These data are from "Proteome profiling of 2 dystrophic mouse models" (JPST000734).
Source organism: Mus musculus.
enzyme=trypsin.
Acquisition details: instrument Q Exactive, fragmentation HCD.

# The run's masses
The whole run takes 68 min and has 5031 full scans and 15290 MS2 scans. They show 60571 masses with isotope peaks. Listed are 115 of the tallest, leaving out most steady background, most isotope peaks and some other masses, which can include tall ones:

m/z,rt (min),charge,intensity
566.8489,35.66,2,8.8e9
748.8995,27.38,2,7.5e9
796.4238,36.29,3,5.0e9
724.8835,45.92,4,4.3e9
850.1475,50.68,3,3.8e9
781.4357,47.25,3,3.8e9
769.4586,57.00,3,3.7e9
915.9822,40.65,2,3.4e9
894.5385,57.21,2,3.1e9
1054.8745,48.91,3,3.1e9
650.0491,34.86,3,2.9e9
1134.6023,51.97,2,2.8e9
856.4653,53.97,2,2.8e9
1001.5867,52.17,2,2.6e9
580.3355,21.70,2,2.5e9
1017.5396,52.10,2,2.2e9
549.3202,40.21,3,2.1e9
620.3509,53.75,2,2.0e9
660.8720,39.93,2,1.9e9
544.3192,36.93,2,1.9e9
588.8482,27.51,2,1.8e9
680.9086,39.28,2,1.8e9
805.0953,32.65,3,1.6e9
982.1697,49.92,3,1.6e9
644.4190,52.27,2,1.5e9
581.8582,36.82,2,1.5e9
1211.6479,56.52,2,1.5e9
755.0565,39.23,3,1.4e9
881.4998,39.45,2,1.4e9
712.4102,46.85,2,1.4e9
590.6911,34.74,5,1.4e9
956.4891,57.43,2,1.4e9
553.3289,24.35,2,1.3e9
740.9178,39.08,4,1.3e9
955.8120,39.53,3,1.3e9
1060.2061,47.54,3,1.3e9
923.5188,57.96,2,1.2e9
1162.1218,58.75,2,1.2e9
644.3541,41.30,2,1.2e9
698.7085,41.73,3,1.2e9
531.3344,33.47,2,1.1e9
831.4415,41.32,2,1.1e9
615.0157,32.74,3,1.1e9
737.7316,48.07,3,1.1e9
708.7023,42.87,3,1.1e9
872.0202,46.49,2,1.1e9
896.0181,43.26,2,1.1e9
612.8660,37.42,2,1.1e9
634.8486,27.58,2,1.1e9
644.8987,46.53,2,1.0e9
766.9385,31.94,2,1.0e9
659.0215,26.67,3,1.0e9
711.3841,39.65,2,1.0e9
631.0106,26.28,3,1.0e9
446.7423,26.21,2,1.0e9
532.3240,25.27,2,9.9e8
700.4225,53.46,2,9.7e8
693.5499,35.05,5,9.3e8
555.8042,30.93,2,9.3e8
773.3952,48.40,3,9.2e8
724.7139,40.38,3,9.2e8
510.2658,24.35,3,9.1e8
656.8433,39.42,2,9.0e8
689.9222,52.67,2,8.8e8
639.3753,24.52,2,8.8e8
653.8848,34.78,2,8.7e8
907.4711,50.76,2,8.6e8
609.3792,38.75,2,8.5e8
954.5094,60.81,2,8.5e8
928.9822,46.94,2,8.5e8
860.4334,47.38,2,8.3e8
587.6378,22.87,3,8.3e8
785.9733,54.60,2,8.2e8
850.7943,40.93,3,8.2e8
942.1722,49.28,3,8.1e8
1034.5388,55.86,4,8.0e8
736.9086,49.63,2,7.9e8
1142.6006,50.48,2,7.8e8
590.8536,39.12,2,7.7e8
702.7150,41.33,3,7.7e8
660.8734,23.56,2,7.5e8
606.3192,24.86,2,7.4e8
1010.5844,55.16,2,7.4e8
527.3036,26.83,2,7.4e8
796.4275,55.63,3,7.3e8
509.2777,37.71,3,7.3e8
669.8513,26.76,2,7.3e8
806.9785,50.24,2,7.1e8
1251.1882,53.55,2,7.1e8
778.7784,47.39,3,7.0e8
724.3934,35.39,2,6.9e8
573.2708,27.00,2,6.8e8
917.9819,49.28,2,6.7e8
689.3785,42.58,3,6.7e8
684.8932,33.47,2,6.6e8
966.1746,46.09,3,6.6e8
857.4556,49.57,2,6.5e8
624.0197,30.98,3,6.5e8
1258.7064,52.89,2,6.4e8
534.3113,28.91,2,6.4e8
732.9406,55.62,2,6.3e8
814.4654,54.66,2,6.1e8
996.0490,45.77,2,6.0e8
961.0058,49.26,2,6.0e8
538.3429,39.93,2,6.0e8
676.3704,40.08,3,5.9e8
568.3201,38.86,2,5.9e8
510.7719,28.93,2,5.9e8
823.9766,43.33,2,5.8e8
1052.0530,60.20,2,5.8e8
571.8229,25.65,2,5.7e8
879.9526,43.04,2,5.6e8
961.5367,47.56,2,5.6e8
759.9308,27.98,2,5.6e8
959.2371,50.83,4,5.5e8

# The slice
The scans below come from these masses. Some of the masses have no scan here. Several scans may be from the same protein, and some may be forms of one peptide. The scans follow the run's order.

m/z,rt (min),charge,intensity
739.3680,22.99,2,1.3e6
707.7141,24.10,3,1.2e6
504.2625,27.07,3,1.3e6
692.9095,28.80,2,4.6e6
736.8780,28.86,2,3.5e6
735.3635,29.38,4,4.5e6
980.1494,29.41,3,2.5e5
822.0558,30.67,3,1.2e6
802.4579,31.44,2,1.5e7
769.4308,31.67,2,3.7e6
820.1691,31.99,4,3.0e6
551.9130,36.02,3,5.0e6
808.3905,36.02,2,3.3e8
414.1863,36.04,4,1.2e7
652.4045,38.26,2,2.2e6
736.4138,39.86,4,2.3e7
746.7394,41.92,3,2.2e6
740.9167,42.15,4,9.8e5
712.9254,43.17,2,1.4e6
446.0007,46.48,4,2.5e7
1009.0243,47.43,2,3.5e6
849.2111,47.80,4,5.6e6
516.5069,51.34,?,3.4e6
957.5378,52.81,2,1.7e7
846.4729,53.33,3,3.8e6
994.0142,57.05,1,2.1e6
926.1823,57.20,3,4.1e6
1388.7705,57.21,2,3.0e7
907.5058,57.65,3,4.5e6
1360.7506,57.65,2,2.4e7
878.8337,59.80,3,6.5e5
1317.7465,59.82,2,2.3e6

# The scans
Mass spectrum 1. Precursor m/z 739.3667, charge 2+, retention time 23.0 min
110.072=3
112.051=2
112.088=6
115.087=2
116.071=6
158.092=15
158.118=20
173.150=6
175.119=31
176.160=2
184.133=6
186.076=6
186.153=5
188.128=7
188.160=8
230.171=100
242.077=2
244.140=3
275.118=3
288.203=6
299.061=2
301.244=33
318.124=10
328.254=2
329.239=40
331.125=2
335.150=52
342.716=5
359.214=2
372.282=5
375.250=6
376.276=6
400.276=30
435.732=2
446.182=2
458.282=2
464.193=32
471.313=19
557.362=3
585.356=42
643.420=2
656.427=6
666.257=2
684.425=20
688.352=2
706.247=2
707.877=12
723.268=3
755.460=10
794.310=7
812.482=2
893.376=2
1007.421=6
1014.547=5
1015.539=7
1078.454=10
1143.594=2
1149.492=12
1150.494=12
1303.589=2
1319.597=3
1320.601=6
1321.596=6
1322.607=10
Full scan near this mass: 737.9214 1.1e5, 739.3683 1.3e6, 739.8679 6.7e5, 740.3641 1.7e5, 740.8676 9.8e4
Top candidate: (tmt)-VAANVAGSDEC(cam)R
Confidence: 99%
Protein: Titin (Ttn, A2ASS6)
Peak assignments:
m/z 112.09: R-17 immonium
m/z 158.09: y1-17
m/z 175.12: y1
m/z 230.17: tag ion
m/z 301.24: a1
m/z 318.12: y2-17
m/z 329.24: b1
m/z 331.13: int. AGSD
m/z 335.15: y2
m/z 372.28: a2
m/z 400.28: b2
m/z 446.18: y3-18
m/z 464.19: y3
m/z 471.31: b3
m/z 557.36: a4
m/z 585.36: b4
m/z 656.43: a5
m/z 666.26: y5
m/z 684.43: b5
m/z 706.25: y6-17
m/z 723.27: y6
m/z 755.46: b6
m/z 794.31: y7
m/z 812.48: b7
m/z 893.38: y8
m/z 1007.42: y9
m/z 1014.55: b9
m/z 1078.45: y10
m/z 1143.59: b10
m/z 1149.49: y11
m/z 1150.49: y11 isotope

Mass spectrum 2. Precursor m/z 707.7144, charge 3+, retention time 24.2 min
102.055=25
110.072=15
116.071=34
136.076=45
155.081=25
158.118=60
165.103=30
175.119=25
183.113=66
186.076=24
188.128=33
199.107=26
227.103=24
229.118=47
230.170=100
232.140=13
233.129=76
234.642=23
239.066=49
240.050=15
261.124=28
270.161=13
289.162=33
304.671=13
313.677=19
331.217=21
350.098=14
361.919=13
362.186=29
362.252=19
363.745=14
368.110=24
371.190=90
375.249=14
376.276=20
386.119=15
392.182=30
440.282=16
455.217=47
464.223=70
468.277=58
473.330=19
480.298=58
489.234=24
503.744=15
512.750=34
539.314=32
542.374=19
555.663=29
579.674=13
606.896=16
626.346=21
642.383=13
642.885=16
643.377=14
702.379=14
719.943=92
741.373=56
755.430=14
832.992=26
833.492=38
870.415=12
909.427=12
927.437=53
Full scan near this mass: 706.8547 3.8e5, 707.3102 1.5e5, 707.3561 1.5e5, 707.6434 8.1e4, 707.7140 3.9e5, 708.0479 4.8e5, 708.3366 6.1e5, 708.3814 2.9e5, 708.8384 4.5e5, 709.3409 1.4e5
Top candidate: (tmt)-THASDEGPYK(tmt)LMVGR via the M+2 peak
Confidence: 90%
Protein: Titin (Ttn, A2ASS6)
Peak assignments:
m/z 102.06: E immonium
m/z 110.07: H immonium
m/z 136.08: Y immonium
m/z 175.12: y1
m/z 230.17: tag ion
m/z 232.14: y2
m/z 234.64: b2(2+)
m/z 270.16: b3(2+)
m/z 304.67: b4-18(2+)
m/z 313.68: b4(2+)
m/z 331.22: b1
m/z 362.19: b5-18(2+)
m/z 371.19: b5(2+)
m/z 440.28: a2
m/z 455.22: b7-18(2+)
m/z 464.22: b7(2+)
m/z 468.28: b2
m/z 503.74: b8-18(2+)
m/z 512.75: b8(2+)
m/z 539.31: b3
m/z 626.35: b4
m/z 741.37: b5
m/z 870.42: b6
m/z 909.43: b7-18
m/z 927.44: b7

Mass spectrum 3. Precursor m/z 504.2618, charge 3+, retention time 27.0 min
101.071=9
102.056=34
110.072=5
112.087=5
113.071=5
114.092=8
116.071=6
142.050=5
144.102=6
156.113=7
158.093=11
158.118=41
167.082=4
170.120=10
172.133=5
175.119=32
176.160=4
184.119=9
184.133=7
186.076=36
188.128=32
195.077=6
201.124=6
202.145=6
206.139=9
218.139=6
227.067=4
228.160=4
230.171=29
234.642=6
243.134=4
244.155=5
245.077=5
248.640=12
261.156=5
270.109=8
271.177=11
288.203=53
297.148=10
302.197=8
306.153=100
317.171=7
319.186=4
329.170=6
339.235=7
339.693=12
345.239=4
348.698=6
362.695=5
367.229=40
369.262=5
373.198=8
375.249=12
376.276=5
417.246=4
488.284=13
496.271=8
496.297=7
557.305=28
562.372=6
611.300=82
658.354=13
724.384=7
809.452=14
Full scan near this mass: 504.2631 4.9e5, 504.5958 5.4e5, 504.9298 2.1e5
Top candidate: (tmt)-HEDLETS(-h2o)AELR
Confidence: 90%
Protein: Titin (Ttn, A2ASS6)
Peak assignments:
m/z 102.06: E immonium
m/z 110.07: H immonium
m/z 112.09: R-17 immonium
m/z 158.09: y1-17
m/z 175.12: y1
m/z 184.12: b1(2+)
m/z 227.07: int. ED-18
m/z 230.17: tag ion
m/z 243.13: int. LE
m/z 245.08: int. ED
m/z 248.64: b2(2+)
m/z 270.11: int. S(-h2o)AE
m/z 271.18: y2-17
m/z 288.20: y2
m/z 297.15: b3-18(2+)
m/z 306.15: b3(2+)
m/z 339.24: a1
m/z 362.70: b4(2+)
m/z 367.23: b1
m/z 417.25: y3
m/z 488.28: y4
m/z 496.27: b2
m/z 557.31: y5
m/z 611.30: b3
m/z 658.35: y6
m/z 724.38: b4

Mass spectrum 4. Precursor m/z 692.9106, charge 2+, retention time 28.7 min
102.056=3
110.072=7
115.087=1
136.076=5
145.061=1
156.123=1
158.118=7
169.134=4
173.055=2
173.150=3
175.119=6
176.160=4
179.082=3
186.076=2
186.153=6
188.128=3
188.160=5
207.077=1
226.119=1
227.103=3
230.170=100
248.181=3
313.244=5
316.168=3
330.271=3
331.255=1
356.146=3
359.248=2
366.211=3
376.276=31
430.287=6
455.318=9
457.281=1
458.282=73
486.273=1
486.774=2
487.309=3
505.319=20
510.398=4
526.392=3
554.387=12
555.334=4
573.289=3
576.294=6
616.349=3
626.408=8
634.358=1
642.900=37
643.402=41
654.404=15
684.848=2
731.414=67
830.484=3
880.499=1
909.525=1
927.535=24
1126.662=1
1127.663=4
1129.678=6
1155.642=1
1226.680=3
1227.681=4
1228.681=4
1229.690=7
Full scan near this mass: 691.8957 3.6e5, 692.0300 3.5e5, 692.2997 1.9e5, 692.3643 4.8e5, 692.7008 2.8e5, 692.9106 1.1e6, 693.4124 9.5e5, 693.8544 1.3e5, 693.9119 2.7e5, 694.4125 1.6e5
Top candidate: (tmt)-K(succ)PVPEEK(tmt)
Confidence: 90%
Protein: Titin (Ttn, A2ASS6)
Peak assignments:
m/z 102.06: E immonium
m/z 227.10: int. PE
m/z 230.17: tag ion
m/z 356.15: int. PEE
m/z 359.25: y1-17
m/z 366.21: y4(2+)
m/z 376.28: y1
m/z 430.29: a1
m/z 458.28: b1
m/z 487.31: y2-18
m/z 505.32: y2
m/z 555.33: b2
m/z 616.35: y3-18
m/z 626.41: a3
m/z 634.36: y3
m/z 654.40: b3
m/z 731.41: y4
m/z 830.48: y5
m/z 880.50: b5
m/z 909.53: y6-18
m/z 927.54: y6

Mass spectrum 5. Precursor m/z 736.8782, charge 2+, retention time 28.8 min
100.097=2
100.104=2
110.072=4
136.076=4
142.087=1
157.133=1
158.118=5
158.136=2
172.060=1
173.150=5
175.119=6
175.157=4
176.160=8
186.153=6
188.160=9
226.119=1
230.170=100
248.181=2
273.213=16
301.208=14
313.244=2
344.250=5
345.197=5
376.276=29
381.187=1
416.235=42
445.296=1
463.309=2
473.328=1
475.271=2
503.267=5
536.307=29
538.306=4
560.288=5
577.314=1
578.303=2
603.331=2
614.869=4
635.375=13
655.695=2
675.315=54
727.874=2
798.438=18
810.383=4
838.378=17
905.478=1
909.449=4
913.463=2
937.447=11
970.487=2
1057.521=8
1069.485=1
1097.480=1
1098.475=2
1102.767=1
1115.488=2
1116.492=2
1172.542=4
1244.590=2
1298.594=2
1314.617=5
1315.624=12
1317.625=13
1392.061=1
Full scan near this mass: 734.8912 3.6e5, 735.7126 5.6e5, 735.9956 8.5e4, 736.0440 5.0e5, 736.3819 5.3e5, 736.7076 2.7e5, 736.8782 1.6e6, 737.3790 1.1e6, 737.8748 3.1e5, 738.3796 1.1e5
Top candidate: (tmt)-ADSGDYVC(cam)K(tmt)
Confidence: 99%
Protein: Titin (Ttn, A2ASS6)
Peak assignments:
m/z 136.08: Y immonium
m/z 230.17: tag ion
m/z 273.21: a1
m/z 301.21: b1
m/z 376.28: y1
m/z 416.24: b2
m/z 475.27: a3
m/z 503.27: b3
m/z 536.31: y2
m/z 560.29: b4
m/z 635.38: y3
m/z 675.32: b5
m/z 727.87: parent-18(2+)
m/z 798.44: y4
m/z 810.38: a6
m/z 838.38: b6
m/z 909.45: a7
m/z 913.46: y5
m/z 937.45: b7
m/z 970.49: y6
m/z 1057.52: y7
m/z 1069.49: a8
m/z 1097.48: b8
m/z 1098.48: b8 isotope
m/z 1172.54: y8

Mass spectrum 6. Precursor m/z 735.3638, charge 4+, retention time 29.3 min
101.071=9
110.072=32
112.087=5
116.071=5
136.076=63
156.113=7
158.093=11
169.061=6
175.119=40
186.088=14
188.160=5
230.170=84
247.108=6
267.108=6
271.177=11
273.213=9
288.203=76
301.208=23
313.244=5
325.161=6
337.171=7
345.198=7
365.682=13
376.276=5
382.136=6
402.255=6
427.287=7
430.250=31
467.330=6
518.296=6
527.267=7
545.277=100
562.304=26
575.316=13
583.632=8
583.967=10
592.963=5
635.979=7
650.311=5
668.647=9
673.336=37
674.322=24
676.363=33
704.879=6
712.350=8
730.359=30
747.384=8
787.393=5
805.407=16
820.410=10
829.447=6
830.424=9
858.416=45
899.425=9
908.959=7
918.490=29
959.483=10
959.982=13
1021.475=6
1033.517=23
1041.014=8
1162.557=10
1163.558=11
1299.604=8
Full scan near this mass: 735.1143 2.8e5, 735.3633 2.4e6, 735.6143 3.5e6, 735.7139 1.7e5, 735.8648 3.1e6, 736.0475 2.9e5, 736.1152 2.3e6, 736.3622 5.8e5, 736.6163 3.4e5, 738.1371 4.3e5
Top candidate: (tmt)-AEDQGQYTC(cam)K(tmt)HEDLETSAELR
Confidence: 99%
Protein: Titin (Ttn, A2ASS6)
Peak assignments:
m/z 101.07: Q immonium
m/z 110.07: H immonium
m/z 112.09: R-17 immonium
m/z 136.08: Y immonium
m/z 158.09: y1-17
m/z 175.12: y1
m/z 186.09: int. QG
m/z 230.17: tag ion
m/z 267.11: int. HE
m/z 271.18: y2-17
m/z 273.21: a1
m/z 288.20: y2
m/z 301.21: b1
m/z 382.14: int. HED
m/z 402.26: a2
m/z 430.25: b2
m/z 518.30: int. C(cam)K(tmt)
m/z 527.27: b3-18
m/z 545.28: b3
m/z 575.32: y5
m/z 592.96: b11(3+)
m/z 635.98: b12(3+)
m/z 650.31: y11(2+)
m/z 673.34: b4
m/z 674.32: b13(3+)
m/z 676.36: y6
m/z 712.35: b5-18
m/z 730.36: b5
m/z 787.39: y7-18
m/z 805.41: y7
m/z 820.41: b10(2+)
m/z 830.42: a6
m/z 858.42: b6
m/z 908.96: y13(2+)
m/z 918.49: y8
m/z 959.48: y14(2+)
m/z 959.98: y14(2+) isotope
m/z 1021.48: b7
m/z 1033.52: y9
m/z 1041.01: y15(2+)
m/z 1162.56: y10
m/z 1163.56: y10 isotope

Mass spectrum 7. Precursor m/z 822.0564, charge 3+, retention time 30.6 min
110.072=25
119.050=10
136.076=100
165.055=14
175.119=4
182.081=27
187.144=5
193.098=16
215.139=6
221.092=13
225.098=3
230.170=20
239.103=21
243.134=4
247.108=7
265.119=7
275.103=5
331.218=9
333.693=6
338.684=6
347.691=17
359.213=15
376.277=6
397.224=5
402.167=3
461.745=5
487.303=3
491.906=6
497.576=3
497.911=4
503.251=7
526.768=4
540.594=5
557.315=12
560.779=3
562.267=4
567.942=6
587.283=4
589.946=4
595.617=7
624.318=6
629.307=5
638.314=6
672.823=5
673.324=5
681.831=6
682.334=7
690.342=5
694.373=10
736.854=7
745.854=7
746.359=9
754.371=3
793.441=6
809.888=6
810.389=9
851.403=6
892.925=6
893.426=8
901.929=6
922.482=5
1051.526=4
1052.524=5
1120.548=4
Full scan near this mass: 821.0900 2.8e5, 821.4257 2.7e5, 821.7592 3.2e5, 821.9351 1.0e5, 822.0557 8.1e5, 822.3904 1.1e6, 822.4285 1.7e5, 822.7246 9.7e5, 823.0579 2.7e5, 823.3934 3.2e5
Top candidate: (tmt)-EPTHVEESHSQQTTLEYGY
Confidence: 99%
Protein: Titin (Ttn, A2ASS6)
Peak assignments:
m/z 110.07: H immonium
m/z 136.08: Y immonium
m/z 182.08: y1
m/z 187.14: int. TL-28
m/z 215.14: int. TL
m/z 221.09: y2-18
m/z 225.10: int. SH
m/z 230.17: tag ion
m/z 239.10: y2
m/z 243.13: int. LE
m/z 331.22: a1
m/z 338.68: b4-18(2+)
m/z 347.69: b4(2+)
m/z 359.21: b1
m/z 397.22: b5(2+)
m/z 402.17: y3
m/z 461.75: b6(2+)
m/z 557.32: b3
m/z 560.78: b8-18(2+)
m/z 629.31: b9-18(2+)
m/z 638.31: b9(2+)
m/z 672.82: b10-18(2+)
m/z 673.32: b10-18(2+) isotope
m/z 681.83: b10(2+)
m/z 682.33: b10(2+) isotope
m/z 694.37: b4
m/z 736.85: b11-18(2+)
m/z 745.85: b11(2+)
m/z 746.36: b11(2+) isotope
m/z 793.44: b5
m/z 809.89: b12(2+)
m/z 810.39: b12(2+) isotope
m/z 851.40: b13-18(2+)
m/z 901.93: b14-18(2+)
m/z 922.48: b6
m/z 1051.53: b7
m/z 1052.52: b7 isotope
m/z 1120.55: b8-18

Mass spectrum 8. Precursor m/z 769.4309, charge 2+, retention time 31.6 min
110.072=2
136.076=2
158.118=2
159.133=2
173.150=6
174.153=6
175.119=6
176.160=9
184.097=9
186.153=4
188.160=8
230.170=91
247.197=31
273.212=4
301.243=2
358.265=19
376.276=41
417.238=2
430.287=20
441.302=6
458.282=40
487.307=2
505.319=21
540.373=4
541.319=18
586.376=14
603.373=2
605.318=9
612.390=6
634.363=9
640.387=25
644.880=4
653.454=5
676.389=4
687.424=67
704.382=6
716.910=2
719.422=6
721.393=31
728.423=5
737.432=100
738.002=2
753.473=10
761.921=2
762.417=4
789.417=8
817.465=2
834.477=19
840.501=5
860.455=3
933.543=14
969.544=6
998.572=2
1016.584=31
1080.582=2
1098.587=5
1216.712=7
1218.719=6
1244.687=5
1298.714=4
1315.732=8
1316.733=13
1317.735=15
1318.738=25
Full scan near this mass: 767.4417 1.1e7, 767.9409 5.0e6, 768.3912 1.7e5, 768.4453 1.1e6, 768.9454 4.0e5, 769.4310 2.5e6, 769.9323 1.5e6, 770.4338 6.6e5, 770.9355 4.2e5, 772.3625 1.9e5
Top candidate: (tmt)-K(succ)M(ox)VISEEK(tmt)
Confidence: 90%
Protein: Titin (Ttn, A2ASS6)
Peak assignments:
m/z 230.17: tag ion
m/z 358.27: y1-18
m/z 376.28: y1
m/z 430.29: a1
m/z 458.28: b1
m/z 487.31: y2-18
m/z 505.32: y2
m/z 541.32: b2-64
m/z 605.32: b2
m/z 634.36: y3
m/z 640.39: b3-64
m/z 676.39: a3
m/z 704.38: b3
m/z 721.39: y4
m/z 737.43: parent-64(2+)
m/z 753.47: b4-64
m/z 817.47: b4
m/z 834.48: y5
m/z 840.50: b5-64
m/z 933.54: y6
m/z 969.54: b6-64
m/z 1016.58: y7-64
m/z 1080.58: y7
m/z 1098.59: b7-64

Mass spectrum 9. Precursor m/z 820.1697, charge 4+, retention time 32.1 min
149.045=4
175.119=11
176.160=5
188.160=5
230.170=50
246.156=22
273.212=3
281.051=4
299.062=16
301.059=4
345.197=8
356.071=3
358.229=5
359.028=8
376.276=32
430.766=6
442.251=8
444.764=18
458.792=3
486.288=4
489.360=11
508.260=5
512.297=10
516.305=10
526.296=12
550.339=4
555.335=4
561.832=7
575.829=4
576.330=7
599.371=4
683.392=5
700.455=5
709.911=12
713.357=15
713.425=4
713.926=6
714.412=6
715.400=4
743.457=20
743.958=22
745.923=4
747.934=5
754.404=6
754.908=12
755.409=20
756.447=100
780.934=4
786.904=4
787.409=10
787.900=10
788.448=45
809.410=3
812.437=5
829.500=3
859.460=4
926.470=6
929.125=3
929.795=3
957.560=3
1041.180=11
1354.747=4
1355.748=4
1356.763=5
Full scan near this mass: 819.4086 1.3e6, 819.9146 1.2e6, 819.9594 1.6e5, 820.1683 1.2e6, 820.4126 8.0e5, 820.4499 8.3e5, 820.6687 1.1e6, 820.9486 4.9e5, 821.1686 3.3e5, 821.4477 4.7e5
Top candidate: (tmt)-DK(tmt)GEYVC(cam)DC(cam)GTDTTK(tmt)ANVTVEAR via the M+1 peak
Confidence: 90%
Protein: Titin (Ttn, A2ASS6)
Peak assignments:
m/z 175.12: y1
m/z 230.17: tag ion
m/z 246.16: y2
m/z 345.20: b1
m/z 444.76: b4(2+)
m/z 526.30: b5(2+)
m/z 575.83: b6(2+)
m/z 576.33: b6(2+) isotope
m/z 709.91: y11(2+)
m/z 713.36: b8(2+)
m/z 859.46: y8
m/z 926.47: y15(2+)

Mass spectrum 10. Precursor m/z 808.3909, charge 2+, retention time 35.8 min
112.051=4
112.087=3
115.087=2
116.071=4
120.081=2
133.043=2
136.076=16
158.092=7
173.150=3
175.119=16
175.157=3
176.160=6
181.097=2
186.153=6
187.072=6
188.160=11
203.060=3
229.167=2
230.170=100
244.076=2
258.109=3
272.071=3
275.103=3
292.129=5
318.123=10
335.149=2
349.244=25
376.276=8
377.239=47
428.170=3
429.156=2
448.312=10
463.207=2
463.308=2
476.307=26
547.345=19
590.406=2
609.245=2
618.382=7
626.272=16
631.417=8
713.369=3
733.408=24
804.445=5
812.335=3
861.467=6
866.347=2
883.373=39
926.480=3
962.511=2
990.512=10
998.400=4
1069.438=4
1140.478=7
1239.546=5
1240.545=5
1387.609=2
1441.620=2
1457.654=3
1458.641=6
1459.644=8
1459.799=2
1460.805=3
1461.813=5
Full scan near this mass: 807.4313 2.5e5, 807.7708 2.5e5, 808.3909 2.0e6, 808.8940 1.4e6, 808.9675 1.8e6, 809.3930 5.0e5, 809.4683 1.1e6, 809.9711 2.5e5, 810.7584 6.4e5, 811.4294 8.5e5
Top candidate: (tmt)-FVAADAGEYQC(cam)R
Confidence: 99%
Protein: Titin (Ttn, A2ASS6)
Peak assignments:
m/z 112.09: R-17 immonium
m/z 120.08: F immonium
m/z 133.04: C(cam) immonium
m/z 136.08: Y immonium
m/z 158.09: y1-17
m/z 175.12: y1
m/z 187.07: int. AD
m/z 230.17: tag ion
m/z 258.11: int. AAD
m/z 292.13: int. YQ
m/z 318.12: y2-17
m/z 335.15: y2
m/z 349.24: a1
m/z 377.24: b1
m/z 448.31: a2
m/z 463.21: y3
m/z 476.31: b2
m/z 547.35: b3
m/z 609.25: y4-17
m/z 618.38: b4
m/z 626.27: y4
m/z 733.41: b5
m/z 804.45: b6
m/z 812.34: y6
m/z 861.47: b7
m/z 866.35: y7-17
m/z 883.37: y7
m/z 962.51: a8
m/z 990.51: b8
m/z 998.40: y8
m/z 1069.44: y9
m/z 1140.48: y10
m/z 1239.55: y11
m/z 1240.55: y11 isotope

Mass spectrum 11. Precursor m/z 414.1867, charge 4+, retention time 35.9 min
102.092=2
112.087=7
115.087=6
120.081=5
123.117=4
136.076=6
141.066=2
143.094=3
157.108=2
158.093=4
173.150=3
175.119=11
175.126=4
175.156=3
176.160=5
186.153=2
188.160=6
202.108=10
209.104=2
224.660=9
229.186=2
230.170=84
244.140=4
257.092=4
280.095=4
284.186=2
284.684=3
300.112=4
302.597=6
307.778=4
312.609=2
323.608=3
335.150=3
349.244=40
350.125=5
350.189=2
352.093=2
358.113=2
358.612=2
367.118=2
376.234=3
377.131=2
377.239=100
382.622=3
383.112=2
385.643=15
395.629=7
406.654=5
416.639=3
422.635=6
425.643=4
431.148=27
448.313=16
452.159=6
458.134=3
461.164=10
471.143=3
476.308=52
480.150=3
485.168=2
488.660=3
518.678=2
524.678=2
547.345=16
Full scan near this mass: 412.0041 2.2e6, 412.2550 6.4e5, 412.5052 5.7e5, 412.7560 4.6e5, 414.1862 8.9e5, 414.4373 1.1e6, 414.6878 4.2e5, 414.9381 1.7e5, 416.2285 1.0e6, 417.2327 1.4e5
Compared with scan 10, this peptide measures about 37.95 Da heavier. The peaks in common include that scan's b1, b2, b3, y1 and y2.
Top candidate: (tmt)-FVAADAGEYQC(cam)R plus a calcium ion in place of two protons (+37.947 Da), site not determined
Confidence: 90%
Protein: Titin (Ttn, A2ASS6)
Peak assignments:
m/z 112.09: R-17 immonium
m/z 120.08: F immonium
m/z 136.08: Y immonium
m/z 157.11: y1-18
m/z 158.09: y1-17
m/z 175.12: y1
m/z 230.17: tag ion
m/z 335.15: y2
m/z 349.24: a1
m/z 377.24: b1
m/z 416.64: y6-18(2+)
m/z 425.64: y6(2+)
m/z 448.31: a2
m/z 452.16: y7-18(2+)
m/z 461.16: y7(2+)
m/z 476.31: b2
m/z 518.68: y8(2+)
m/z 547.35: b3

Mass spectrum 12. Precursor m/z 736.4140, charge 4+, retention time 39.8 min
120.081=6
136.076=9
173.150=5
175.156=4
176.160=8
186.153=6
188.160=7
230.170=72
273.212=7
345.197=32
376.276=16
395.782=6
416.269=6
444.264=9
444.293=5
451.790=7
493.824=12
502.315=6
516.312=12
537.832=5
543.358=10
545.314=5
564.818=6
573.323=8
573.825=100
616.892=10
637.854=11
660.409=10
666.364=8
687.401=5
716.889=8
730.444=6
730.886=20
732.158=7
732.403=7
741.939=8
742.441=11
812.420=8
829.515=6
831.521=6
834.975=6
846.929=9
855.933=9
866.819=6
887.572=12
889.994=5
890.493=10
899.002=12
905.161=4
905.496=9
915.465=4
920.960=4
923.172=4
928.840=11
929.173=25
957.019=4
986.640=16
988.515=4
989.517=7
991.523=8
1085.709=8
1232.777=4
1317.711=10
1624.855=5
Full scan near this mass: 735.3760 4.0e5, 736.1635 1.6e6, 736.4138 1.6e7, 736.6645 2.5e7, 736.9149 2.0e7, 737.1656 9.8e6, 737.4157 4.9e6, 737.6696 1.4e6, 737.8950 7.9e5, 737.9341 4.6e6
Top candidate: (tmt)-DVTK(tmt)EDQGEYSFVVD(-h2o)GK(tmt)K(tmt)
Confidence: 90%
Protein: Titin (Ttn, A2ASS6)
Peak assignments:
m/z 120.08: F immonium
m/z 136.08: Y immonium
m/z 230.17: tag ion
m/z 345.20: b1
m/z 376.28: y1
m/z 395.78: y3(2+)
m/z 416.27: a2
m/z 444.26: b2
m/z 444.29: y4(2+)
m/z 451.79: b4(2+)
m/z 493.82: y5(2+)
m/z 516.31: b5(2+)
m/z 543.36: y6(2+)
m/z 545.31: b3
m/z 564.82: b6-18(2+)
m/z 573.83: b6(2+)
m/z 616.89: y7(2+)
m/z 637.85: b7(2+)
m/z 660.41: y8(2+)
m/z 666.36: b8(2+)
m/z 730.89: b9(2+)
m/z 732.16: parent-17(4+)
m/z 732.40: parent-17(4+) isotope
m/z 741.94: y9(2+)
m/z 742.44: y9(2+) isotope
m/z 812.42: b10(2+)
m/z 834.98: y11(2+)
m/z 846.93: b11-18(2+)
m/z 855.93: b11(2+)
m/z 866.82: y17(3+)
m/z 887.57: y4
m/z 889.99: y12-18(2+)
m/z 890.49: y12-17(2+)
m/z 899.00: y12(2+)
m/z 920.96: b12-17(2+)
m/z 986.64: y5
m/z 1085.71: y6
m/z 1232.78: y7

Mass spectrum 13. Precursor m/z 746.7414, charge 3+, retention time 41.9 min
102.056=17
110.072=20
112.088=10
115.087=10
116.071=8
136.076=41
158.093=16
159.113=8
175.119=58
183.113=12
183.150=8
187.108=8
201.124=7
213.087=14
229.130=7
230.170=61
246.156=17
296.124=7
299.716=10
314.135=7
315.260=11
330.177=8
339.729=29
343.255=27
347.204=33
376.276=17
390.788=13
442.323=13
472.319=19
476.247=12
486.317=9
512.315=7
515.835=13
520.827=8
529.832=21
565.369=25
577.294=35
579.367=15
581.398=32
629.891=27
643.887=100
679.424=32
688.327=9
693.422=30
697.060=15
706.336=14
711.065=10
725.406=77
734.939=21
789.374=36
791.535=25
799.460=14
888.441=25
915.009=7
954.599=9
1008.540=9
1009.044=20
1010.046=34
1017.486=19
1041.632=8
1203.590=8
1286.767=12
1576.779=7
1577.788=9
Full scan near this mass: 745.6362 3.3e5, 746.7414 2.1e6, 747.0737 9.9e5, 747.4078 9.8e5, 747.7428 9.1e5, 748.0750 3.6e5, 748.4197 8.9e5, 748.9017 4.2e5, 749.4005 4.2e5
Top candidate: (tmt)-LVRPLYSVEVM(ox)ETETAR
Confidence: 99%
Protein: Titin (Ttn, A2ASS6)
Peak assignments:
m/z 102.06: E immonium
m/z 112.09: R-17 immonium
m/z 136.08: Y immonium
m/z 158.09: y1-17
m/z 159.11: int. SV-28
m/z 175.12: y1
m/z 187.11: int. SV
m/z 229.13: y2-17
m/z 230.17: tag ion
m/z 246.16: y2
m/z 299.72: b3(2+)
m/z 315.26: a1
m/z 330.18: y3-17
m/z 339.73: b4-17(2+)
m/z 343.26: b1
m/z 347.20: y3
m/z 442.32: b2
m/z 476.25: y4
m/z 486.32: b6(2+)
m/z 520.83: b7-18(2+)
m/z 529.83: b7(2+)
m/z 577.29: y5
m/z 579.37: b8(2+)
m/z 581.40: b3-17
m/z 643.89: b9(2+)
m/z 688.33: y6-18
m/z 693.42: b10(2+)
m/z 706.34: y6
m/z 725.41: parent-64(3+)
m/z 789.37: y7-64
m/z 791.54: b5-17
m/z 888.44: y8-64
m/z 954.60: b6-17
m/z 1017.49: y9-64
m/z 1041.63: b7-17
m/z 1203.59: y11-64
m/z 1286.77: b9
m/z 1576.78: y14-64
m/z 1577.79: y14-64 isotope

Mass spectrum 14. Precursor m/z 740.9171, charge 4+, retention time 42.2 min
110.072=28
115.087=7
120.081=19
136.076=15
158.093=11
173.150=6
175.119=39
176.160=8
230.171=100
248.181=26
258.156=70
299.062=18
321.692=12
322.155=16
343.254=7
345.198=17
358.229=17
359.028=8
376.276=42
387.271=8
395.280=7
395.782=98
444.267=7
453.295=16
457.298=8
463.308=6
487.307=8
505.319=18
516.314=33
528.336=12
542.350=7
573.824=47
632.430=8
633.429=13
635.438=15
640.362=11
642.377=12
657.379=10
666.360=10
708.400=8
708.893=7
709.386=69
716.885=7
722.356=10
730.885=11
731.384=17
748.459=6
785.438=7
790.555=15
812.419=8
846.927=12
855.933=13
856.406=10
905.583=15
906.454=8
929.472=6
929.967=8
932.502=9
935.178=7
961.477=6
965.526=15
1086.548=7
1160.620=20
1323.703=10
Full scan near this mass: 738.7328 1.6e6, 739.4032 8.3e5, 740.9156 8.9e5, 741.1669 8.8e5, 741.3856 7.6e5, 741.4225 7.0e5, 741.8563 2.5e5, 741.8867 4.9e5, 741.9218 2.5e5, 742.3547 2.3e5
Compared with scan 12, this peptide measures about 18.01 Da heavier. Shared peaks include scan 12's b5(2+), b6(2+), b8(2+), b9(2+), b10(2+), b11(2+), y1 and y3(2+). Shifted by that mass, divided by the ion's charge: scan 12's y4 to 905.58, y4(2+) to 453.30.
Top candidate: (tmt)-DVTK(tmt)EDQGEYSFVVDGK(tmt)K(tmt)
Confidence: 99%
Protein: Titin (Ttn, A2ASS6)
Peak assignments:
m/z 120.08: F immonium
m/z 136.08: Y immonium
m/z 230.17: tag ion
m/z 345.20: b1
m/z 376.28: y1
m/z 387.27: y3-17(2+)
m/z 395.78: y3(2+)
m/z 444.27: b2
m/z 453.30: y4(2+)
m/z 516.31: b5(2+)
m/z 573.82: b6(2+)
m/z 666.36: b8(2+)
m/z 730.89: b9(2+)
m/z 731.38: b9(2+) isotope
m/z 790.56: y3
m/z 812.42: b10(2+)
m/z 846.93: b11-18(2+)
m/z 855.93: b11(2+)
m/z 905.58: y4
m/z 929.47: b12(2+)
m/z 929.97: b12(2+) isotope
m/z 965.53: y13(2+)

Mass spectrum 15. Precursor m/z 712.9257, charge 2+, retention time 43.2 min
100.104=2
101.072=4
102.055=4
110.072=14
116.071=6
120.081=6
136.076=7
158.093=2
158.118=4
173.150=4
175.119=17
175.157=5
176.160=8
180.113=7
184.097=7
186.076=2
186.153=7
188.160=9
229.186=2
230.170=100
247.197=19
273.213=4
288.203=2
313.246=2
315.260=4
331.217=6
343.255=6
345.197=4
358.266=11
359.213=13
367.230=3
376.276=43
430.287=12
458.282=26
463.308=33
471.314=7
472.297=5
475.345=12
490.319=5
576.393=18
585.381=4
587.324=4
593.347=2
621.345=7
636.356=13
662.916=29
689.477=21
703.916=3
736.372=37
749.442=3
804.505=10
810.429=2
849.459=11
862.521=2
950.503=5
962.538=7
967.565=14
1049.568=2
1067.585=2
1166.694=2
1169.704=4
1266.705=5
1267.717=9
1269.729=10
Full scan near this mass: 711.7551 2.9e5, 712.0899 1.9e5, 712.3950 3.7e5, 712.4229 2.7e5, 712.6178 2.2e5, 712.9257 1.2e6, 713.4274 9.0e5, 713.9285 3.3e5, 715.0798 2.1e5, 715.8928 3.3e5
Top candidate: (tmt)-K(succ)YDIISK(tmt)
Confidence: 90%
Protein: Titin (Ttn, A2ASS6)
Peak assignments:
m/z 136.08: Y immonium
m/z 230.17: tag ion
m/z 358.27: y1-18
m/z 376.28: y1
m/z 430.29: a1
m/z 458.28: b1
m/z 463.31: y2
m/z 576.39: y3
m/z 593.35: a2
m/z 621.35: b2
m/z 689.48: y4
m/z 703.92: parent-18(2+)
m/z 736.37: b3
m/z 804.51: y5
m/z 849.46: b4
m/z 962.54: b5
m/z 967.57: y6
m/z 1049.57: b6

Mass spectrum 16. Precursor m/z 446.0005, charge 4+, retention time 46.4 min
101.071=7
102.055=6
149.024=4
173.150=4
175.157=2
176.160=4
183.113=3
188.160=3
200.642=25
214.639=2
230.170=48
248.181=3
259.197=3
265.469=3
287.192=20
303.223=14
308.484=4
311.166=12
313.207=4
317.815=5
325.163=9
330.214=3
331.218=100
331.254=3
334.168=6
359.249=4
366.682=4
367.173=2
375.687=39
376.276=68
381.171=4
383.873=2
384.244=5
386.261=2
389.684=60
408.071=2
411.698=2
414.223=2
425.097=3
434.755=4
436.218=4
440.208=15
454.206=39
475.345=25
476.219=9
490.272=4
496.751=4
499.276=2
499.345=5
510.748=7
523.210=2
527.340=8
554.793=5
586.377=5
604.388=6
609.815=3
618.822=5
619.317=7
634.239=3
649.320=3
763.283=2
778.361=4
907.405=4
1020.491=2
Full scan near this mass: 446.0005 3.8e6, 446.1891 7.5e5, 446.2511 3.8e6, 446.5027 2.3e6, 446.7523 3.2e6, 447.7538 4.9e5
Top candidate: unidentified

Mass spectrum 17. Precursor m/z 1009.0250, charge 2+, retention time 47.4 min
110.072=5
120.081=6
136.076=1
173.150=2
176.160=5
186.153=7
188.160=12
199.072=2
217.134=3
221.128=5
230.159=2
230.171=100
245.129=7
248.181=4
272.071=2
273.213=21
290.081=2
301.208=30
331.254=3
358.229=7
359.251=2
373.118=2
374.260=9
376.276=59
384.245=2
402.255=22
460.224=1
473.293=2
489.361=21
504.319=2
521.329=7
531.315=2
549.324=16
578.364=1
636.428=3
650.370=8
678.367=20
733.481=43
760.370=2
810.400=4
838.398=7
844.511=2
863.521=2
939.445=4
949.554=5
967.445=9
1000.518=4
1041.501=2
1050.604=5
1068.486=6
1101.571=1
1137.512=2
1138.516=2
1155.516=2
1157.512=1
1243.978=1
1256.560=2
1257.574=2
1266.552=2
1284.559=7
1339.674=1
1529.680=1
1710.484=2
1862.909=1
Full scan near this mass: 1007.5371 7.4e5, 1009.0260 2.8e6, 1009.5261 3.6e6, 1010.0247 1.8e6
Top candidate: (tmt)-ATFEC(cam)ETSEPFIK(tmt)
Confidence: 99%
Protein: Titin (Ttn, A2ASS6)
Peak assignments:
m/z 120.08: F immonium
m/z 217.13: int. PF-28
m/z 230.17: tag ion
m/z 245.13: int. PF
m/z 272.07: int. EC(cam)-18
m/z 273.21: a1
m/z 290.08: int. EC(cam)
m/z 301.21: b1
m/z 359.25: y1-17
m/z 374.26: a2
m/z 376.28: y1
m/z 384.25: b2-18
m/z 402.26: b2
m/z 489.36: y2
m/z 521.33: a3
m/z 531.32: b3-18
m/z 549.32: b3
m/z 636.43: y3
m/z 650.37: a4
m/z 678.37: b4
m/z 733.48: y4
m/z 810.40: a5
m/z 838.40: b5
m/z 844.51: y5-18
m/z 939.45: a6
m/z 949.55: y6
m/z 967.45: b6
m/z 1000.52: parent-17(2+)
m/z 1050.60: y7
m/z 1068.49: b7
m/z 1137.51: b8-18
m/z 1138.52: b8-18 isotope
m/z 1155.52: b8
m/z 1256.56: a9
m/z 1257.57: a9 isotope
m/z 1266.55: b9-18
m/z 1284.56: b9
m/z 1339.67: y9

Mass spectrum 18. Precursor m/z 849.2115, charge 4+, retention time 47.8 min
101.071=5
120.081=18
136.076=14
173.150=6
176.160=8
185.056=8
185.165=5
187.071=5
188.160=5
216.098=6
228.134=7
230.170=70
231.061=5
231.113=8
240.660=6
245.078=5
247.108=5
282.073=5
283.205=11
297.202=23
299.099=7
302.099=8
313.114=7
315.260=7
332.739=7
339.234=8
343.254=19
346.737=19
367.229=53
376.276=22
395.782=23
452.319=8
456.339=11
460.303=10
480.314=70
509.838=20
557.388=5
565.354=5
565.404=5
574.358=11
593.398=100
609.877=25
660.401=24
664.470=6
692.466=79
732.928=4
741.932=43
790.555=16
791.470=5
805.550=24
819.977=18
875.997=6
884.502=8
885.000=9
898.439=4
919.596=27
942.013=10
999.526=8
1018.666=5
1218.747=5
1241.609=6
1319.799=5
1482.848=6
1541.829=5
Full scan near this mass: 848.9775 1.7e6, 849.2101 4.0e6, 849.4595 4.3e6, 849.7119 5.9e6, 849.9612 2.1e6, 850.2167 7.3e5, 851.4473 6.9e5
Top candidate: (tmt)-HILVINDSQFDDEGVYTAEVEGK(tmt)K(tmt)
Confidence: 99%
Protein: Titin (Ttn, A2ASS6)
Peak assignments:
m/z 101.07: Q immonium
m/z 120.08: F immonium
m/z 136.08: Y immonium
m/z 187.07: int. EG
m/z 216.10: int. SQ
m/z 228.13: int. IN
m/z 230.17: tag ion
m/z 231.06: int. DD
m/z 240.66: b2(2+)
m/z 245.08: int. DE
m/z 297.20: b3(2+)
m/z 302.10: int. DEG
m/z 339.23: a1
m/z 346.74: b4(2+)
m/z 367.23: b1
m/z 376.28: y1
m/z 395.78: y3(2+)
m/z 452.32: a2
m/z 460.30: b6(2+)
m/z 480.31: b2
m/z 509.84: y5(2+)
m/z 565.35: y6-18(2+)
m/z 565.40: a3
m/z 574.36: y6(2+)
m/z 593.40: b3
m/z 609.88: y7(2+)
m/z 660.40: y8(2+)
m/z 664.47: a4
m/z 692.47: b4
m/z 732.93: y9-18(2+)
m/z 741.93: y9(2+)
m/z 790.56: y3
m/z 791.47: y10(2+)
m/z 805.55: b5
m/z 819.98: y11(2+)
m/z 884.50: y12(2+)
m/z 885.00: y12(2+) isotope
m/z 898.44: b14-17(2+)
m/z 919.60: b6
m/z 942.01: y13(2+)
m/z 999.53: y14(2+)
m/z 1018.67: y5
m/z 1218.75: y7
m/z 1319.80: y8
m/z 1482.85: y9

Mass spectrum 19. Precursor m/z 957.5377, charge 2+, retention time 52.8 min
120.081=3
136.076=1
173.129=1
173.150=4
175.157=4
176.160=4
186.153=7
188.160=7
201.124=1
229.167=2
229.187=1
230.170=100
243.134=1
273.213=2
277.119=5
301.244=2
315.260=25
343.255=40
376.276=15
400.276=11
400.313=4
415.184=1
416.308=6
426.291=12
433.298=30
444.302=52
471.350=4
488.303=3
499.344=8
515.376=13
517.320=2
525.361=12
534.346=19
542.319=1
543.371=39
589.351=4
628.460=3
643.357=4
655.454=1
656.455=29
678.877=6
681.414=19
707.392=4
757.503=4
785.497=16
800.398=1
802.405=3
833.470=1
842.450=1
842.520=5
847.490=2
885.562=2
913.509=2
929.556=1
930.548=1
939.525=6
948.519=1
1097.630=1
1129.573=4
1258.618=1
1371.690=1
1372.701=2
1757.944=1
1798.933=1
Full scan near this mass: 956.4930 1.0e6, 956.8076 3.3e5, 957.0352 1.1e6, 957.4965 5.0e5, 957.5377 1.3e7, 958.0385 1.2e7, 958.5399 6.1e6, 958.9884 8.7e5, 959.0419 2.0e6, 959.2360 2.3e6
Top candidate: (tmt)-LTVLEGDP(ox)YFTGK(tmt)
Confidence: 70%
Protein: Titin (Ttn, A2ASS6), if the peptide is right
Peak assignments:
m/z 120.08: F immonium
m/z 136.08: Y immonium
m/z 173.13: int. TV-28
m/z 201.12: int. TV
m/z 230.17: tag ion
m/z 243.13: int. LE
m/z 277.12: int. P(ox)Y
m/z 315.26: a1
m/z 343.26: b1
m/z 376.28: y1
m/z 415.18: int. LEGD
m/z 416.31: a2
m/z 426.29: b2-18
m/z 433.30: y2
m/z 444.30: b2
m/z 515.38: a3
m/z 517.32: y3-17
m/z 525.36: b3-18
m/z 534.35: y3
m/z 543.37: b3
m/z 628.46: a4
m/z 656.46: b4
m/z 681.41: y4
m/z 757.50: a5
m/z 785.50: b5
m/z 842.52: b6
m/z 1129.57: y8
m/z 1258.62: y9
m/z 1371.69: y10
m/z 1372.70: y10 isotope

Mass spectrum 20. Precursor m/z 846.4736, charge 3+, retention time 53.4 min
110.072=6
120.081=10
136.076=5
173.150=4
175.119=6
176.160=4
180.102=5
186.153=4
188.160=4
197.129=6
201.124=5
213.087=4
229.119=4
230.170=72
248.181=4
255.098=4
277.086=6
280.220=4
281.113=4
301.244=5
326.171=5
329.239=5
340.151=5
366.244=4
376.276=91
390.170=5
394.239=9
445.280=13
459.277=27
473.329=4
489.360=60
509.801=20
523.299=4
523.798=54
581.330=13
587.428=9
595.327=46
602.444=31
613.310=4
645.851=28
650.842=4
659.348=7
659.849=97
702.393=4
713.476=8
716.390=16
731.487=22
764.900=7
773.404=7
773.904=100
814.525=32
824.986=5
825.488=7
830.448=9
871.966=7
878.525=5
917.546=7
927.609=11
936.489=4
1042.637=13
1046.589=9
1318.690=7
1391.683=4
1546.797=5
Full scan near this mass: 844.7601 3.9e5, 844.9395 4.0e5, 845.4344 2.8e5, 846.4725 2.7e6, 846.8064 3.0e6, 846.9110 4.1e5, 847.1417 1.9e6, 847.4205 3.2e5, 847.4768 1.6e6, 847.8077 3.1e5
Top candidate: (tmt)-K(tmt)GSGEEE(me)EIDIM(ox)ELLK(tmt)
Confidence: 90%
Protein: Titin (Ttn, A2ASS6)
Peak assignments:
m/z 201.12: int. ID-28
m/z 229.12: int. ID
m/z 230.17: tag ion
m/z 277.09: int. M(ox)E
m/z 366.24: b3(2+)
m/z 376.28: y1
m/z 390.17: int. IM(ox)E
m/z 459.28: b5(2+)
m/z 489.36: y2
m/z 523.80: b6(2+)
m/z 587.43: b1
m/z 595.33: b7(2+)
m/z 602.44: y3
m/z 650.84: b8-18(2+)
m/z 659.85: b8(2+)
m/z 713.48: b3-18
m/z 716.39: b9(2+)
m/z 731.49: b3
m/z 764.90: b10-18(2+)
m/z 773.90: b10(2+)
m/z 814.53: y5-64
m/z 830.45: b11(2+)
m/z 878.53: y5
m/z 917.55: b5
m/z 927.61: y6-64
m/z 1042.64: y7-64
m/z 1046.59: b6
m/z 1318.69: b8
m/z 1546.80: b10

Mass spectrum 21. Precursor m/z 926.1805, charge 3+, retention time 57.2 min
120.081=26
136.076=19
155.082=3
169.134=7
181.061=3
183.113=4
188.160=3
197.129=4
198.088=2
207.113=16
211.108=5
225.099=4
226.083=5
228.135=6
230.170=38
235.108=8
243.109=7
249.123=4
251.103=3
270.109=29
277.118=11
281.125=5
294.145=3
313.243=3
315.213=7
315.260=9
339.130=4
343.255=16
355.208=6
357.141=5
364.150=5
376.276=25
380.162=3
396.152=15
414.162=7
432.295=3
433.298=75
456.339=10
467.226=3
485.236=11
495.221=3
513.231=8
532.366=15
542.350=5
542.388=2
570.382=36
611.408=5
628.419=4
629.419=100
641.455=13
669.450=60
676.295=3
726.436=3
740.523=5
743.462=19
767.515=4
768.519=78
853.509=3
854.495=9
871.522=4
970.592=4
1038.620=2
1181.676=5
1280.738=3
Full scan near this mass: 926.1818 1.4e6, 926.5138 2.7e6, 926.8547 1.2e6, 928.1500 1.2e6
Top candidate: (tmt)-IINVVPGDSGVYSFEVQNPVGK(tmt)
Confidence: 99%
Protein: Titin (Ttn, A2ASS6)
Peak assignments:
m/z 120.08: F immonium
m/z 136.08: Y immonium
m/z 155.08: int. PG
m/z 169.13: int. VP-28
m/z 197.13: int. VP
m/z 207.11: int. SF-28
m/z 228.14: int. IN
m/z 230.17: tag ion
m/z 235.11: int. SF
m/z 243.11: int. QN
m/z 249.12: int. FE-28
m/z 251.10: int. YS
m/z 270.11: int. PGD
m/z 277.12: int. FE
m/z 315.21: y4(2+)
m/z 315.26: a1
m/z 343.26: b1
m/z 357.14: int. PGDS
m/z 364.15: int. SFE
m/z 376.28: y1
m/z 414.16: int. PGDSG
m/z 433.30: y2
m/z 456.34: b2
m/z 513.23: int. PGDSGV
m/z 532.37: y3
m/z 542.39: a3
m/z 570.38: b3
m/z 611.41: y4-18
m/z 629.42: y4
m/z 641.46: a4
m/z 669.45: b4
m/z 726.44: y5-17
m/z 740.52: a5
m/z 743.46: y5
m/z 768.52: b5
m/z 854.50: y6-17
m/z 871.52: y6
m/z 970.59: y7
m/z 1181.68: b10
m/z 1280.74: b11

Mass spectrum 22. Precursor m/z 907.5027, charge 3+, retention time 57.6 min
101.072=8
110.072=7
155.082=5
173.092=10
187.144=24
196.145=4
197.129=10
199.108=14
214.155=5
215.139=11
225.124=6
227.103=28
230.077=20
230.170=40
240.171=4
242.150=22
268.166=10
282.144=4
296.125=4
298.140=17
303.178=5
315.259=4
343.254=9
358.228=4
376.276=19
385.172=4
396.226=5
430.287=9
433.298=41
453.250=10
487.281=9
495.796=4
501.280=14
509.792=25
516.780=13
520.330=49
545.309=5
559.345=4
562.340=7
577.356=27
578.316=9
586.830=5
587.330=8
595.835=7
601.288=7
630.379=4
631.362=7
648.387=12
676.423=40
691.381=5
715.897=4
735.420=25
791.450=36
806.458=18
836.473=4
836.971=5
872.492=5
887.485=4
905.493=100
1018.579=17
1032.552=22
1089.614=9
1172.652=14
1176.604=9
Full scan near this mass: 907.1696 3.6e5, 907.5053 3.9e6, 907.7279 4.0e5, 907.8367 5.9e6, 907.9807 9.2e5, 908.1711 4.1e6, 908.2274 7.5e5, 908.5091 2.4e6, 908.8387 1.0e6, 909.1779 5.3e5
Top candidate: (tmt)-ISFVDNIATLQLGSPEASQSGK(tmt)
Confidence: 99%
Protein: Titin (Ttn, A2ASS6)
Peak assignments:
m/z 101.07: Q immonium
m/z 155.08: int. AT-18
m/z 173.09: int. AT
m/z 187.14: int. TL-28
m/z 197.13: int. TL-18
m/z 199.11: int. PE-28
m/z 214.16: int. LQ-28
m/z 215.14: int. TL
m/z 227.10: int. PE
m/z 230.08: int. DN
m/z 230.17: tag ion
m/z 242.15: int. LQ
m/z 298.14: int. PEA
m/z 315.26: a1
m/z 343.25: b1
m/z 376.28: y1
m/z 385.17: int. SPEA
m/z 430.29: b2
m/z 433.30: y2
m/z 516.78: y8(2+)
m/z 520.33: y3
m/z 559.35: b3-18
m/z 577.36: b3
m/z 630.38: y4-18
m/z 631.36: y4-17
m/z 648.39: y4
m/z 676.42: b4
m/z 735.42: y5
m/z 791.45: b5
m/z 806.46: y6
m/z 887.49: b6-18
m/z 905.49: b6
m/z 1018.58: b7
m/z 1032.55: y8
m/z 1089.61: b8
m/z 1172.65: b9-18
m/z 1176.60: y10

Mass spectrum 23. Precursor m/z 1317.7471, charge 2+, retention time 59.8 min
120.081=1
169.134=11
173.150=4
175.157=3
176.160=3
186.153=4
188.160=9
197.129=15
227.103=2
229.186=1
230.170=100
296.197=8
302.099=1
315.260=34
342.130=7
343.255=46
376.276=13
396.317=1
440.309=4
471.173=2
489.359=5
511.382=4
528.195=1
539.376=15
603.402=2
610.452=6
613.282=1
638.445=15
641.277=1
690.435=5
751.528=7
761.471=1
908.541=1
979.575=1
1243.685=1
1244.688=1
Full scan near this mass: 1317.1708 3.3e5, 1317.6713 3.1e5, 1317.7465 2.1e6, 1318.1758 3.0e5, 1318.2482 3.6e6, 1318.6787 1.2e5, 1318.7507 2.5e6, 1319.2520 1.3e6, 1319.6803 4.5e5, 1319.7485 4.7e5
Top candidate: (tmt)-IPVVLPEDEGIYTAFASNIK(tmt)
Confidence: 99%
Protein: Titin (Ttn, A2ASS6)
Peak assignments:
m/z 120.08: F immonium
m/z 169.13: int. PV-28
m/z 197.13: int. PV
m/z 227.10: int. PE
m/z 230.17: tag ion
m/z 296.20: int. PVV
m/z 302.10: int. DEG
m/z 315.26: a1
m/z 342.13: int. PED
m/z 343.26: b1
m/z 376.28: y1
m/z 440.31: b2
m/z 471.17: int. PEDE
m/z 489.36: y2
m/z 511.38: a3
m/z 528.20: int. PEDEG
m/z 539.38: b3
m/z 603.40: y3
m/z 610.45: a4
m/z 638.45: b4
m/z 641.28: int. PEDEGI
m/z 690.44: y4
m/z 751.53: b5
m/z 761.47: y5
m/z 908.54: y6
m/z 979.58: y7
m/z 1243.69: y9
m/z 1244.69: y9 isotope

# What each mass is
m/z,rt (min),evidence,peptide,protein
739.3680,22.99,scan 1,(tmt)-VAANVAGSDEC(cam)R,Ttn
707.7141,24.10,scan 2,(tmt)-THASDEGPYK(tmt)LMVGR via the M+2 peak,Ttn
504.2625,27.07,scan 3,(tmt)-HEDLETS(-h2o)AELR,Ttn
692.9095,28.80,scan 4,(tmt)-K(succ)PVPEEK(tmt),Ttn
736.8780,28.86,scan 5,(tmt)-ADSGDYVC(cam)K(tmt),Ttn
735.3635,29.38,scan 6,(tmt)-AEDQGQYTC(cam)K(tmt)HEDLETSAELR,Ttn
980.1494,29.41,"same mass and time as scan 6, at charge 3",(tmt)-AEDQGQYTC(cam)K(tmt)HEDLETSAELR,Ttn
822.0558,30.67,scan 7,(tmt)-EPTHVEESHSQQTTLEYGY,Ttn
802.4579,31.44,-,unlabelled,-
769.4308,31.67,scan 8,(tmt)-K(succ)M(ox)VISEEK(tmt),Ttn
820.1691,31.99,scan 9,(tmt)-DK(tmt)GEYVC(cam)DC(cam)GTDTTK(tmt)ANVTVEAR via the M+1 peak,Ttn
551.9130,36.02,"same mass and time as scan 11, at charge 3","(tmt)-FVAADAGEYQC(cam)R and a calcium ion in place of two protons (+37.947 Da), position not fixed by the fragments",Ttn
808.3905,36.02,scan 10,(tmt)-FVAADAGEYQC(cam)R,Ttn
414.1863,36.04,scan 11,(tmt)-FVAADAGEYQC(cam)R + a calcium ion in place of two protons (+37.947 Da) (site open),Ttn
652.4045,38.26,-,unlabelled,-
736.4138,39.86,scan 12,(tmt)-DVTK(tmt)EDQGEYSFVVD(-h2o)GK(tmt)K(tmt),Ttn
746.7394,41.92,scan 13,(tmt)-LVRPLYSVEVM(ox)ETETAR,Ttn
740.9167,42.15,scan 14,(tmt)-DVTK(tmt)EDQGEYSFVVDGK(tmt)K(tmt),Ttn
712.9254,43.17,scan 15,(tmt)-K(succ)YDIISK(tmt),Ttn
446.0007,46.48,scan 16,unlabelled,-
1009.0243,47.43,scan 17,(tmt)-ATFEC(cam)ETSEPFIK(tmt),Ttn
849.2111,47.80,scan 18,(tmt)-HILVINDSQFDDEGVYTAEVEGK(tmt)K(tmt),Ttn
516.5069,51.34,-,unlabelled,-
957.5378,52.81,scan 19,(tmt)-LTVLEGDP(ox)YFTGK(tmt) (uncertain),"Ttn, if the peptide is right"
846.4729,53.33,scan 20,(tmt)-K(tmt)GSGEEE(me)EIDIM(ox)ELLK(tmt),Ttn
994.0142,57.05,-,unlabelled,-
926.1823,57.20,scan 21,(tmt)-IINVVPGDSGVYSFEVQNPVGK(tmt),Ttn
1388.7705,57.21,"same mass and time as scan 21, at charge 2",(tmt)-IINVVPGDSGVYSFEVQNPVGK(tmt),Ttn
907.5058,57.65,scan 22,(tmt)-ISFVDNIATLQLGSPEASQSGK(tmt),Ttn
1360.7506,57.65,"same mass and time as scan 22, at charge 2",(tmt)-ISFVDNIATLQLGSPEASQSGK(tmt),Ttn
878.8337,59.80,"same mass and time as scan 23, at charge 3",(tmt)-IPVVLPEDEGIYTAFASNIK(tmt),Ttn
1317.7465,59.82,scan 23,(tmt)-IPVVLPEDEGIYTAFASNIK(tmt),Ttn

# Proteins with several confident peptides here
- Scans 1, 2, 3, 4, 5, 6, 7, 8, 9, 10, 11, 12, 13, 14, 15, 17, 18, 20, 21, 22 and 23: 19 peptides of Titin (Ttn, A2ASS6). These scans cover residues 720-738, 1353-1372, 2198-2210, 2333-2350, 2513-2527, 5343-5354, 6761-6772, 7488-7509, 8533-8554, 9299-9307, 9457-9472, 9696-9716, 10125-10132, 10208-10214, 13328-13351, 13516-13538, 13898-13914 and 14207-14213 of its 35213 residues. Scan 19 may belong here too.